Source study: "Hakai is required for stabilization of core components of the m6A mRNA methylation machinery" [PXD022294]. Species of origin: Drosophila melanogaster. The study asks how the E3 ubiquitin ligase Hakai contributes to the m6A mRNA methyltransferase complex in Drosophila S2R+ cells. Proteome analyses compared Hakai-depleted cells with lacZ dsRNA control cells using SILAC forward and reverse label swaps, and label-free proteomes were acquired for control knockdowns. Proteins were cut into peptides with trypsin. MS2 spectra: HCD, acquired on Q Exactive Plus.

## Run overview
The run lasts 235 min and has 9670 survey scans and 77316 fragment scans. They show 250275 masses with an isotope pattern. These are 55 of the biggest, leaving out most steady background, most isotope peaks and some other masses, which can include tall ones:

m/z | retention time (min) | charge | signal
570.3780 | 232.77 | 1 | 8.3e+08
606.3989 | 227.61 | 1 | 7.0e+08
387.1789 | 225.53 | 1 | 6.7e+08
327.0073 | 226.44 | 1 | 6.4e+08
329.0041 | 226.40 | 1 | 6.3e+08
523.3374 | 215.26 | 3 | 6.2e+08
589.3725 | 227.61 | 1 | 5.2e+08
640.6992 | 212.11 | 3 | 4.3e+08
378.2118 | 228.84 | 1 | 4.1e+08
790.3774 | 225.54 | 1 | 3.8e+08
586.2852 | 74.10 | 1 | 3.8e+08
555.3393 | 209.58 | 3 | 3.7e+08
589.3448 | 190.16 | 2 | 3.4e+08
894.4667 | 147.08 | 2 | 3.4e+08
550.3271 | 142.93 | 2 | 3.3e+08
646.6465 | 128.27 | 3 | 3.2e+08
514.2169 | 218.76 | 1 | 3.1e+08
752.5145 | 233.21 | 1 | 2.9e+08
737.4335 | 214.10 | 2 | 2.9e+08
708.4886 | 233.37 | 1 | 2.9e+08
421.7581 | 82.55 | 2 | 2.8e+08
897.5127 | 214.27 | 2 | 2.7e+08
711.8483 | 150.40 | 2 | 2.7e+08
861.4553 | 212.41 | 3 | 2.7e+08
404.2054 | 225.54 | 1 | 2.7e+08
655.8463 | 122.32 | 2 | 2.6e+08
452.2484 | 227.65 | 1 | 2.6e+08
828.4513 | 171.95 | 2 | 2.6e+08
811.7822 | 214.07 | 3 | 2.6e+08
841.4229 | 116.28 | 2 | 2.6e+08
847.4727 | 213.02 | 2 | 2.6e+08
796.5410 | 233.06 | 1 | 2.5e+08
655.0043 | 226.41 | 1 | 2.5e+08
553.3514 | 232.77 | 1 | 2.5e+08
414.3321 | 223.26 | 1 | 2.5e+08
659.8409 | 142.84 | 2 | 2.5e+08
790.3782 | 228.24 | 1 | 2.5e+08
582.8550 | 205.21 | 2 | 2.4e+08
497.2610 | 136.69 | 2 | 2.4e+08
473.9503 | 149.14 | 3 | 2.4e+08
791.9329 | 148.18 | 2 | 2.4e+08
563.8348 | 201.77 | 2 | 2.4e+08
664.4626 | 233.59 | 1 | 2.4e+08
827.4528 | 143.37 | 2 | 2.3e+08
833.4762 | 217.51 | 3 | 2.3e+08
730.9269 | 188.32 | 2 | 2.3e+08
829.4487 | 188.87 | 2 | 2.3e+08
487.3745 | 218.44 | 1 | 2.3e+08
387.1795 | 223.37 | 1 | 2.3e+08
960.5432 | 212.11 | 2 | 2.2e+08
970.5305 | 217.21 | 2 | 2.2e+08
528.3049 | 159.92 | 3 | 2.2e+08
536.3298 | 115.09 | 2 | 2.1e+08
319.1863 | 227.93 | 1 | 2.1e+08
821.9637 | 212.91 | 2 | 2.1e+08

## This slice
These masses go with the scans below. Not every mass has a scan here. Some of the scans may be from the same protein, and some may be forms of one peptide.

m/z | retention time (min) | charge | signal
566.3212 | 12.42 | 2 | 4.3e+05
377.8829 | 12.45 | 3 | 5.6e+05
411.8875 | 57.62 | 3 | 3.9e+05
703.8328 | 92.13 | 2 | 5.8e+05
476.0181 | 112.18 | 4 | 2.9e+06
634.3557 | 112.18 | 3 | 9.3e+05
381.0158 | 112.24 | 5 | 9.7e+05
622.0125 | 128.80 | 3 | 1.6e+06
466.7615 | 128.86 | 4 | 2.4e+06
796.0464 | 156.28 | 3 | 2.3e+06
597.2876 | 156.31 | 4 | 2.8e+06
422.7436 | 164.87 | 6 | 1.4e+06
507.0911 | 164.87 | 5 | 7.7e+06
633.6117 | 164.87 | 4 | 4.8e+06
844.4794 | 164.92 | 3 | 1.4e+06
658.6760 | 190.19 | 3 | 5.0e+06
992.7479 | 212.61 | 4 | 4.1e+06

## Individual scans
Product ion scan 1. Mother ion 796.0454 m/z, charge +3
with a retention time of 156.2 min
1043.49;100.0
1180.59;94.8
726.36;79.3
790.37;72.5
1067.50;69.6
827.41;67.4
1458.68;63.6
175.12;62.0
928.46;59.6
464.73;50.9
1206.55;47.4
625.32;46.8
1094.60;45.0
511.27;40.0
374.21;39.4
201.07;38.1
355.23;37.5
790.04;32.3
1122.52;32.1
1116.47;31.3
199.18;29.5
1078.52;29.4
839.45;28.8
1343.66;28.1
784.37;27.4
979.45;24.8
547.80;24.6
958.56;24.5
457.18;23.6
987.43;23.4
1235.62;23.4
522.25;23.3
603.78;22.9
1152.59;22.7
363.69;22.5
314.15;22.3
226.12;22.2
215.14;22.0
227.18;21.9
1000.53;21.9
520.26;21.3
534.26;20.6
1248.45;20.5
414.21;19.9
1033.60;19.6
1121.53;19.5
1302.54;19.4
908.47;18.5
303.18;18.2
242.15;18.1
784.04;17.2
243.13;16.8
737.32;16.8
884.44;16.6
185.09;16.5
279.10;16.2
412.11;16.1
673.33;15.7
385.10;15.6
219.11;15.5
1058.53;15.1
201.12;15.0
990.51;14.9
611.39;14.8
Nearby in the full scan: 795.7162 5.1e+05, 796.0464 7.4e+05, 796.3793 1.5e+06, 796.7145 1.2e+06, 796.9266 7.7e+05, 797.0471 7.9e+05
Assigned peaks: y1 175.12 | y2 303.18 | y3 374.21 | y4 511.27 | y5 625.32 | y6 726.36 | y6(2+) 363.69 | y7 827.41 | y7(2+) 414.21 | y8 928.46 | y8(2+) 464.73 | y9 1043.49 | y9(2+) 522.25 | y10 1206.55 | y10(2+) 603.78 | b2 227.18 | b5 611.39 | b6 839.45 | b7 1067.50 | b7(2+) 534.26 | b8 1180.59 | b9 1343.66 | b10 1458.68 | a2 199.18 | a8 1152.59 | precursor-H2O(3+) 790.04 | precursor-NH3(3+) 790.37 | internal YD 279.10 | internal DIC(+125.05) 457.18
Proposed peptide: LIRDIC(+125.05)C(+125.05)LYDTTTNHAQR [near certain, 99%]

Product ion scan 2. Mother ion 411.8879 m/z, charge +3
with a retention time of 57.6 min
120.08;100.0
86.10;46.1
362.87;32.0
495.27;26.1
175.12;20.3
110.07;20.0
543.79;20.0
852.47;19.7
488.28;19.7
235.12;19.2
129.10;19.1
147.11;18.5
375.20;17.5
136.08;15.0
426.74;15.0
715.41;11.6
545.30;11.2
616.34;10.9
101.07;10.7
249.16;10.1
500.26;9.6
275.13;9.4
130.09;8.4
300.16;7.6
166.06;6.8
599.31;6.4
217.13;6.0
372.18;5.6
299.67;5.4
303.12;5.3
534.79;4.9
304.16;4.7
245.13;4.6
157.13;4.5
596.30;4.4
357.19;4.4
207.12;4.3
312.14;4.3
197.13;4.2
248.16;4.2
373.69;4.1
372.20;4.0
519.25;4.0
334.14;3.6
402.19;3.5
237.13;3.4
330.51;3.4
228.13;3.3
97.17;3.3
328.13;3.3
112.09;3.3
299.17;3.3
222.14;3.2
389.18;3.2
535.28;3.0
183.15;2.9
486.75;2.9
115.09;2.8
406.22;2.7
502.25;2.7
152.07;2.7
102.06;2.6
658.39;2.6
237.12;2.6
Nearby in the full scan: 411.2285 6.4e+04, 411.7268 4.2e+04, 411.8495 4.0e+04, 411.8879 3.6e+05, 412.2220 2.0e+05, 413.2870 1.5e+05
Assigned peaks: y1 175.12 | y2 304.16 | y3 375.20 | y4 488.28 | y5 616.34 | y6 715.41 | y7 852.47 | y7(2+) 426.74 | y8(2+) 495.27 | y8(3+) 330.51 | y9(2+) 543.79 | y9(3+) 362.87 | b2 245.13 | b4 519.25 | b6(2+) 373.69 | y3-H2O 357.19 | y5-NH3 599.31 | y5-H2O(2+) 299.67 | y8-NH3(2+) 486.75 | y9-H2O(2+) 534.79 | y9-NH3(2+) 535.28 | a2 217.13 | precursor-NH3(3+) 406.22 | internal PH-CO 207.12 | internal VQ 228.13 | internal PH 235.12 | internal HV 237.13 | internal HH 275.13 | internal PHH 372.18 | internal HHVQ 502.25 | immonium L/I 86.10 | immonium Q 101.07 | immonium E 102.06 | immonium H 110.07 | immonium R-NH3 112.09 | immonium F 120.08
Proposed peptide: FPHHVQIAER [near certain, 99%]

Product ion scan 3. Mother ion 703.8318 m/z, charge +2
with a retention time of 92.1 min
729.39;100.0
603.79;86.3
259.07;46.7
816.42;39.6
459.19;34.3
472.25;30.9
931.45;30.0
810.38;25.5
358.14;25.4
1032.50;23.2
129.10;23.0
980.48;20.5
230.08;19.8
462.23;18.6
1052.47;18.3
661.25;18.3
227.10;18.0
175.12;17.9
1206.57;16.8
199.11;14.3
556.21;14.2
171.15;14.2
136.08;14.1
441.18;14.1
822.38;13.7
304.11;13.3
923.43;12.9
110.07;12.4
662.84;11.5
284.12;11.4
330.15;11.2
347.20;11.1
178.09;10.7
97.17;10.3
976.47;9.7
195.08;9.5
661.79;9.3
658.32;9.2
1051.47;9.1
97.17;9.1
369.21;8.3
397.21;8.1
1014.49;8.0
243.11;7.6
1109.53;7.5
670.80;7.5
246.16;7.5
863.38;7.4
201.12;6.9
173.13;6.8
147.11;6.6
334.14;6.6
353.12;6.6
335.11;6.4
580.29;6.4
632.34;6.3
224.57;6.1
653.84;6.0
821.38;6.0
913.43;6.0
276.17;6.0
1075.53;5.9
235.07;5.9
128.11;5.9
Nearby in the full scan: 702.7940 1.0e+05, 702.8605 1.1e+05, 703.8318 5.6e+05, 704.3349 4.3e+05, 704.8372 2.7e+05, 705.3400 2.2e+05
Assigned peaks: y1 175.12 | y2 276.17 | y3 347.20 | y4 462.23 | y6 632.34 | y7 729.39 | y8 816.42 | y9 931.45 | y10 1032.50 | y9-H2O 913.43 | y10-H2O 1014.49 | b2-NH3 259.07 | b3-NH3 358.14 | b4-NH3 459.19 | b6-NH3 661.25 | internal TDS 304.11
Proposed peptide: QM(+15.99)VTDSPGLDATR [near certain, 99%]

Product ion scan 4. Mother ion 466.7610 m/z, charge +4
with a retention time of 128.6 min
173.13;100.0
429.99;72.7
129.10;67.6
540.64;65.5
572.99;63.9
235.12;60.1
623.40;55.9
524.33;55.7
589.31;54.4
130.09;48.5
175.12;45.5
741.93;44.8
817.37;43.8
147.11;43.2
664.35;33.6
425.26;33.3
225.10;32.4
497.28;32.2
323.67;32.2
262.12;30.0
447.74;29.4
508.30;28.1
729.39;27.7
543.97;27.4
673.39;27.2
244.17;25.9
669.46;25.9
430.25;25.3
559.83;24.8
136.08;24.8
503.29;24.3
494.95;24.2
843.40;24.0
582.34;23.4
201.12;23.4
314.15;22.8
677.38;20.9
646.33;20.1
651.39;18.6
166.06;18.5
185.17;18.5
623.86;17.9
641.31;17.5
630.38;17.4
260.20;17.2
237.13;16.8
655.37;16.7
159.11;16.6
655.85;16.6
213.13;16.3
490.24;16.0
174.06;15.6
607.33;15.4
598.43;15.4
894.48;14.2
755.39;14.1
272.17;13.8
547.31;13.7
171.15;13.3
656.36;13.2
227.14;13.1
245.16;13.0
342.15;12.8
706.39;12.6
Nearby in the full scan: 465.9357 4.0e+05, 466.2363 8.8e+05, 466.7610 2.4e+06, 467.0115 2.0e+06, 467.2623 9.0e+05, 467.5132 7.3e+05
Compared with scan 2, the neutral mass is about 630.37 Da heavier. Shifted by that mass, divided by the ion's charge: that scan's y7(2+) to 741.93 (y12(2+) here), y8(3+) to 540.64 (y13(3+) here), y9(3+) to 572.99 (y14(3+) here).
Assigned peaks: y1 147.11 | y2 260.20 | y8(2+) 503.29 | y9(2+) 559.83 | y10(2+) 623.86 | y11(2+) 673.39 | y12(2+) 741.93 | y12(3+) 494.95 | y13(3+) 540.64 | y14(3+) 572.99 | y14(4+) 429.99 | b12(2+) 729.39 | y1-H2O 129.10 | y1-NH3 130.09 | y14(4+) iso1 430.25
Proposed peptide: FPHHVQIAERLEFLK [near certain, 99%]

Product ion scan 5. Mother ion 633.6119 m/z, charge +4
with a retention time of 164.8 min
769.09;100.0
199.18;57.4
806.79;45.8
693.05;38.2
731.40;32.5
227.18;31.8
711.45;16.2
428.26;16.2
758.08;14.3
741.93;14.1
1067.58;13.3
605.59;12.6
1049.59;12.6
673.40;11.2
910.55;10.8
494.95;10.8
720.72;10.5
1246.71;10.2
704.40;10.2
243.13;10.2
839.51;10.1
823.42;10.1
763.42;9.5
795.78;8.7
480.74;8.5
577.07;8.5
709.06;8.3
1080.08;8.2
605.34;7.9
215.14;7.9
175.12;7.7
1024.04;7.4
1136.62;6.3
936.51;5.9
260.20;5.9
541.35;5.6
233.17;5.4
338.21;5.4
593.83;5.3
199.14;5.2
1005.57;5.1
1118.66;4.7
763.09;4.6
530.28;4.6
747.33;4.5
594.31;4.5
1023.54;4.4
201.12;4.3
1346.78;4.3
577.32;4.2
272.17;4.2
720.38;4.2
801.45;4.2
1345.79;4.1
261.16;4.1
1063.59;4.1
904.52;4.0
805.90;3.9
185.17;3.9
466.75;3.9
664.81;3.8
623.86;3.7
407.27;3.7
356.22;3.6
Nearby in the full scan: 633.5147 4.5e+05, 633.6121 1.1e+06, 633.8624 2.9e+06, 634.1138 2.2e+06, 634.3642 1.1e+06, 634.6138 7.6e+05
Compared with scan 4, this peptide measures about 667.40 Da heavier. The peaks in common include scan 4's y2, y10(2+), y11(2+), y12(2+) and y12(3+).
Assigned peaks: y2 260.20 | y3 407.27 | y8 1005.57 | y9 1118.66 | y10 1246.71 | y10(2+) 623.86 | y11 1345.79 | y11(2+) 673.40 | y12(2+) 741.93 | y12(3+) 494.95 | y17(3+) 693.05 | y18(3+) 731.40 | y19(3+) 769.09 | y19(4+) 577.07 | y20(3+) 806.79 | y20(4+) 605.34 | b2 227.18 | b9 1049.59 | b10(2+) 593.83 | b18(3+) 709.06 | b19(2+) 1136.62 | b19(3+) 758.08 | b20(3+) 795.78 | y13-H2O(2+) 801.45 | a2 199.18 | internal LE-CO 215.14 | internal FL-CO 233.17 | internal LE 243.13 | internal FL 261.16 | y19(4+) iso1 577.32 | y20(4+) iso1 605.59 | y11 iso1 1346.78
Proposed peptide: ILIDGRFPHHVQIAERLEFLK [near certain, 99%]

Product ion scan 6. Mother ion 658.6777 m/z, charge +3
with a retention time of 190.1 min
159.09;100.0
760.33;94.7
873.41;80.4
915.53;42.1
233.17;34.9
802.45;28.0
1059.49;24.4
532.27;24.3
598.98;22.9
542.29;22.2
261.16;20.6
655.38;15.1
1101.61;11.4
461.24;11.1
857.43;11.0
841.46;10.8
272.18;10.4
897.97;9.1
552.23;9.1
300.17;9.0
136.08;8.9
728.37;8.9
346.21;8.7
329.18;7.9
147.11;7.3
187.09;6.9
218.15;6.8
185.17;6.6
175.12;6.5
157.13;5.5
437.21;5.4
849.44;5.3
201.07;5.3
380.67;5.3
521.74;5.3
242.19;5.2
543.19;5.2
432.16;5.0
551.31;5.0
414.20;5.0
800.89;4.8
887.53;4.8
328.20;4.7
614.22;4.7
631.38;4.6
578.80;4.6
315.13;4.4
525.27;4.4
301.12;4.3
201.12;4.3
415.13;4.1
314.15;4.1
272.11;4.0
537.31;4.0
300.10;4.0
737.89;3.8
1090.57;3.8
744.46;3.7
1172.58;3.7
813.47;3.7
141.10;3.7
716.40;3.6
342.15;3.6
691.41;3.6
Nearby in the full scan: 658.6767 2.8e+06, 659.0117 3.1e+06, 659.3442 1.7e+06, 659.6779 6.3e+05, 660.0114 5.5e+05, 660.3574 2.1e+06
Assigned peaks: y1 147.11 | y2 218.15 | y3 346.21 | y4 461.24 | y5 532.27 | y6 760.33 | y6(2+) 380.67 | y7 873.41 | y7(2+) 437.21 | y8 1059.49 | y9 1172.58 | y13(2+) 800.89 | y14(2+) 857.43 | b2 261.16 | b7 802.45 | b8 915.53 | b9 1101.61 | b9(2+) 551.31 | y2-NH3 201.12 | y3-H2O 328.20 | y3-NH3 329.18 | y8-NH3(2+) 521.74 | a2 233.17 | a8 887.53 | internal LK 242.19 | internal C(+125.05)A-CO 272.11 | internal LW-CO 272.18 | internal C(+125.05)A 300.10 | internal LW 300.17 | internal DGQ 301.12 | internal LC(+125.05)-CO 314.15 | internal ADQ 315.13 | internal LC(+125.05) 342.15 | internal DGQL 414.20 | internal C(+125.05)AD 415.13 | internal C(+125.05)ADQ 543.19 | immonium W 159.09
Proposed peptide: FLLKDGQLWLC(+125.05)ADQAK [near certain, 99%]

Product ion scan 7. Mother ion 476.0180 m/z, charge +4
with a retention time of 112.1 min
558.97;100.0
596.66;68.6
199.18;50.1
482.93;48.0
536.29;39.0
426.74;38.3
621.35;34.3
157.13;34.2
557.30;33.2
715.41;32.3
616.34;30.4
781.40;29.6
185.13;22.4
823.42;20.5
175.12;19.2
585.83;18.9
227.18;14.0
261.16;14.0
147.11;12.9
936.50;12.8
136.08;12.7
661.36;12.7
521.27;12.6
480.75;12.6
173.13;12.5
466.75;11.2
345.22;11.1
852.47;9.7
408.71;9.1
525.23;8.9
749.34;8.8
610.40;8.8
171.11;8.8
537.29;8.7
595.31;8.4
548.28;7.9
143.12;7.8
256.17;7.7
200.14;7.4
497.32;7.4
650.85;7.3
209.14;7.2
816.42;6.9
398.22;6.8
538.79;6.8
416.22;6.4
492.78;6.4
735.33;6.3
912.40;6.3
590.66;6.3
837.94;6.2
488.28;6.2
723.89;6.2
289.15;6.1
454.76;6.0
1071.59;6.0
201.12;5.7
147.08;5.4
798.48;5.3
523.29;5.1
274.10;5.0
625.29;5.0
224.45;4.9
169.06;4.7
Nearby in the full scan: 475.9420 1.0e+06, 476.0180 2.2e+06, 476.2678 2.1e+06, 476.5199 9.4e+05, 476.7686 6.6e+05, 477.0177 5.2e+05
Relative to scan 5, the neutral mass is about 630.38 Da lighter. Shared peaks include scan 5's b2. Moved by the same mass, divided by the ion's charge: that scan's y9 to 488.28 (y4 here), y10 to 616.34 (y5 here), y11 to 715.41 (y6 here), y12(2+) to 426.74 (y7(2+) here), y17(3+) to 482.93 (y12(3+) here).
Assigned peaks: y1 175.12 | y4 488.28 | y5 616.34 | y6 715.41 | y7 852.47 | y7(2+) 426.74 | y12(2+) 723.89 | y12(3+) 482.93 | y13(2+) 781.40 | y13(3+) 521.27 | y14(2+) 837.94 | y14(3+) 558.97 | y15(3+) 596.66 | b2 227.18 | a2 199.18 | internal IA-CO 157.13 | internal IA 185.13
Proposed peptide: ILIDGRFPHHVQIAER [near certain, 99%]

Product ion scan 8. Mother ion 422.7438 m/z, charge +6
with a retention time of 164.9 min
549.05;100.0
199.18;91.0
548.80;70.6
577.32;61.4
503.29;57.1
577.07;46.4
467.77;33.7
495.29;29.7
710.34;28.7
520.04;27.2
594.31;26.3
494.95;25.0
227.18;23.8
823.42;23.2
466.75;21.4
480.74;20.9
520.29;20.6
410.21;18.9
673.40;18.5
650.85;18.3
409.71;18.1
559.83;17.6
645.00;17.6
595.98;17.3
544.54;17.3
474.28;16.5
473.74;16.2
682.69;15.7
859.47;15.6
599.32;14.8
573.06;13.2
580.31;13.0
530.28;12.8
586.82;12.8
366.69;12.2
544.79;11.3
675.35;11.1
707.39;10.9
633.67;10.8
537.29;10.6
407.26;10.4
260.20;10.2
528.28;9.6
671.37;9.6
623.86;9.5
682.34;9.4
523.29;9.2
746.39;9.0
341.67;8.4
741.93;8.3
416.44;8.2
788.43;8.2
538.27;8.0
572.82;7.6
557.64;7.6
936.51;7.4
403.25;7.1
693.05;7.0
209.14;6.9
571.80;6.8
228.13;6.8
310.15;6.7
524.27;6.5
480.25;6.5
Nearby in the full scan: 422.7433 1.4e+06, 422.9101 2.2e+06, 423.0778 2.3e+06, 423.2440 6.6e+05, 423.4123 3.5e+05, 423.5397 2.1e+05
Same neutral mass as scan 5, at another charge and at about the same time. Shared peaks include that scan's b2, y2, y3, y10(2+), y11(2+), y12(2+), y12(3+) and y17(3+).
Assigned peaks: y2 260.20 | y3 407.26 | y6(2+) 403.25 | y7(2+) 467.77 | y8(2+) 503.29 | y9(2+) 559.83 | y10(2+) 623.86 | y11(2+) 673.40 | y12(2+) 741.93 | y12(3+) 494.95 | y17(3+) 693.05 | b2 227.18 | b12(2+) 707.39 | a2 199.18 | internal ERLE 528.28 | y12(3+) iso1 495.29
Proposed peptide: ILIDGRFPHHVQIAERLEFLK [near certain, 99%]

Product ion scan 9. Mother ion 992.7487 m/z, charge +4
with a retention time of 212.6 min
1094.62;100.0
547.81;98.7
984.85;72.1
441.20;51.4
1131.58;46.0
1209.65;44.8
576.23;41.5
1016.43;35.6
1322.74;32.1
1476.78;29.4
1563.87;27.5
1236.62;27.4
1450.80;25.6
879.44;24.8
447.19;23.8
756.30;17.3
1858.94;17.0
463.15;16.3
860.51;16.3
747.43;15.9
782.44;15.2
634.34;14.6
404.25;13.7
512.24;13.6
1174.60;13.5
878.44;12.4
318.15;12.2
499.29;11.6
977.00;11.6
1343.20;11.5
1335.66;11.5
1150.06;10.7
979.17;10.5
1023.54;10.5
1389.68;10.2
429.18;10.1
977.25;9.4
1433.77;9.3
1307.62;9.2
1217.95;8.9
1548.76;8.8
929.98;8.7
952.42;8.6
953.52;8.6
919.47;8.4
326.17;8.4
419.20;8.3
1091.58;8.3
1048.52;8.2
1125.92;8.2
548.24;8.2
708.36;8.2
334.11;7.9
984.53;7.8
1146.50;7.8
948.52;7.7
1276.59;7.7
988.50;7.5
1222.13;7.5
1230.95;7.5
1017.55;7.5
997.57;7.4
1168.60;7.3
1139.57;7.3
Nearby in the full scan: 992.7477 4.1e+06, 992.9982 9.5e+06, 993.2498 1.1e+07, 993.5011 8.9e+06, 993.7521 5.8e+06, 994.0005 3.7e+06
Assigned peaks: y4 404.25 | y6 634.34 | y7 747.43 | y8 860.51 | y9 997.57 | y9(2+) 499.29 | y10 1094.62 | y10(2+) 547.81 | y11 1209.65 | y12 1322.74 | y13 1450.80 | y14 1563.87 | y14(2+) 782.44 | y18(2+) 1017.55 | y21(2+) 1222.13 | y23(2+) 1343.20 | y26(2+) 1476.78 | y26(3+) 984.85 | y30(3+) 1131.58 | y31(3+) 1174.60 | y33(3+) 1236.62 | b3 318.15 | b4 447.19 | b5 576.23 | b9 1016.43 | b20(2+) 1146.50 | y13-NH3 1433.77 | b4-H2O 429.18 | b5-CH4SO 512.24 | b9-CH4SO 952.42 | a4 419.20 | internal PDL 326.17 | internal M(+15.99)GE 334.11 | internal PDLD 441.20 | internal M(+15.99)GEE 463.15
Proposed peptide: LM(+15.99)GEEPDLDPGINKDFFENNILQLDPHLLTESGIK [near certain, 99%]

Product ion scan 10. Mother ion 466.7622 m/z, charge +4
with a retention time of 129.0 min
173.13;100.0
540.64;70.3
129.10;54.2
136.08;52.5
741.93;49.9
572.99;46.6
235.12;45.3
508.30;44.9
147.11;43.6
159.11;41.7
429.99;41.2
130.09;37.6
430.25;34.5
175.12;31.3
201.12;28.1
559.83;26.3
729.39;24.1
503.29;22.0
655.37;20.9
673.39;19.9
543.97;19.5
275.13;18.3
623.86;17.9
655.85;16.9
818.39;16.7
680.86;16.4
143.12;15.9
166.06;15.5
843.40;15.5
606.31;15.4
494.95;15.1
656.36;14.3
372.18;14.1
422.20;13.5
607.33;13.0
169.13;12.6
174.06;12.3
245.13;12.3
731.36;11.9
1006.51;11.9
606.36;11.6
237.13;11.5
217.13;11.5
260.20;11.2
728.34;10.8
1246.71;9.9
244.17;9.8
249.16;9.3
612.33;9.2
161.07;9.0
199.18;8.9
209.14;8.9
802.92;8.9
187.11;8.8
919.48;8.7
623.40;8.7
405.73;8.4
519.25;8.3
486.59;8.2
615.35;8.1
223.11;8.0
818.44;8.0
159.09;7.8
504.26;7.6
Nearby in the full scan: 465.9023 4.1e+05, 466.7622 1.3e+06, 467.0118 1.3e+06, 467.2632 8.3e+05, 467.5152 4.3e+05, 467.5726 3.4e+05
Same precursor as scan 4 and at about the same time. Shared peaks include that scan's y9(2+), y10(2+), y11(2+), y12(2+), y12(3+), y13(3+), y14(3+) and y14(4+).
Assigned peaks: y1 147.11 | y2 260.20 | y8(2+) 503.29 | y9(2+) 559.83 | y10 1246.71 | y10(2+) 623.86 | y11(2+) 673.39 | y12(2+) 741.93 | y12(3+) 494.95 | y13(3+) 540.64 | y13(4+) 405.73 | y14(3+) 572.99 | y14(4+) 429.99 | b2 245.13 | b4 519.25 | b12(2+) 729.39 | b12(3+) 486.59 | b13(2+) 802.92 | y1-H2O 129.10 | y1-NH3 130.09 | y10-NH3(2+) 615.35 | a2 217.13 | internal PHH 372.18 | y14(4+) iso1 430.25
Proposed peptide: FPHHVQIAERLEFLK [near certain, 99%]

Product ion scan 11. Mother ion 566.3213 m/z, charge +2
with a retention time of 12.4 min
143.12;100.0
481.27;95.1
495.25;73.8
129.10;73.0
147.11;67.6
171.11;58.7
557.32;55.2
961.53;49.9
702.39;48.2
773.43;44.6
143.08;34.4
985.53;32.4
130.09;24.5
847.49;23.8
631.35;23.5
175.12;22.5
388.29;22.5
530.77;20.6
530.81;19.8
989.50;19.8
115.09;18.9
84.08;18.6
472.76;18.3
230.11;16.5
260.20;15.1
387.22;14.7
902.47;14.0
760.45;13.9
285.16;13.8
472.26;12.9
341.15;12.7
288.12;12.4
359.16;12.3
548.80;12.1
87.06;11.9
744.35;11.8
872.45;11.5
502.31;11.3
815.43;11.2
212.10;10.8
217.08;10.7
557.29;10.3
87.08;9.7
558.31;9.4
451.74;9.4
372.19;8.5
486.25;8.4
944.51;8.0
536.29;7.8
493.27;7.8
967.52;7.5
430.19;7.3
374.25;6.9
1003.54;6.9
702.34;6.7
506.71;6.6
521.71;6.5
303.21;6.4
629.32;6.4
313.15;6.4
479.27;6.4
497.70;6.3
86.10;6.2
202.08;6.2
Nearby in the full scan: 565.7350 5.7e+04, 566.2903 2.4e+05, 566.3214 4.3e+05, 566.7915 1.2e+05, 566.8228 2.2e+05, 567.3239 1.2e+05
Assigned peaks: y1 147.11 | y2 260.20 | y3 388.29 | y6 760.45 | y7 847.49 | y8 961.53 | y8(2+) 481.27 | y9(2+) 530.81 | b2 171.11 | b3 285.16 | b4 372.19 | b6 629.32 | b7 744.35 | b8 872.45 | b9 985.53 | b9(2+) 493.27 | y1-H2O 129.10 | y1-NH3 130.09 | y8-NH3 944.51 | y8-H2O(2+) 472.26 | y8-NH3(2+) 472.76 | b9-H2O 967.52 | a2 143.12 | precursor-H2O(2+) 557.32 | internal NS 202.08 | immonium K-NH3 84.08 | immonium L/I 86.10 | immonium N 87.06
Proposed peptide: AVNSKEDKLK [near certain, 99%]

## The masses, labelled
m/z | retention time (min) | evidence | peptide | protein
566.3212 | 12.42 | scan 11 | AVNSKEDKLK | faf
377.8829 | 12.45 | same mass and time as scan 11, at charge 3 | AVNSKEDKLK | faf
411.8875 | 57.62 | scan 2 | FPHHVQIAER | faf
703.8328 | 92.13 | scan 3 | QM(+15.99)VTDSPGLDATR | faf
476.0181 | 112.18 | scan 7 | ILIDGRFPHHVQIAER | faf
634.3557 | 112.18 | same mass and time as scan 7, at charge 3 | ILIDGRFPHHVQIAER | faf
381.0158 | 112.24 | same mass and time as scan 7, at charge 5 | ILIDGRFPHHVQIAER | faf
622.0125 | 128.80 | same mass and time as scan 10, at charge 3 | FPHHVQIAERLEFLK | faf
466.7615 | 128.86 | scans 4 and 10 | FPHHVQIAERLEFLK | faf
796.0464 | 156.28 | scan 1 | LIRDIC(+125.05)C(+125.05)LYDTTTNHAQR | faf
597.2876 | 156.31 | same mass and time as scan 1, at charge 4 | LIRDIC(+125.05)C(+125.05)LYDTTTNHAQR | faf
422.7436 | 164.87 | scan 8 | ILIDGRFPHHVQIAERLEFLK | faf
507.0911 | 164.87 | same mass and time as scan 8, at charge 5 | ILIDGRFPHHVQIAERLEFLK | faf
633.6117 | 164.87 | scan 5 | ILIDGRFPHHVQIAERLEFLK | faf
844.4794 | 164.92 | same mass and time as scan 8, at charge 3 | ILIDGRFPHHVQIAERLEFLK | faf
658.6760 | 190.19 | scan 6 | FLLKDGQLWLC(+125.05)ADQAK | faf
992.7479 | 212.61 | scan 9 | LM(+15.99)GEEPDLDPGINKDFFENNILQLDPHLLTESGIK | faf

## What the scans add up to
- Scans 1, 2, 3, 4, 5, 6, 7, 8, 9, 10 and 11: 9 peptides of Probable ubiquitin carboxyl-terminal hydrolase FAF (faf, P55824). These scans cover residues 651-668, 705-754, 780-814 and 822-831 of its 2778 residues.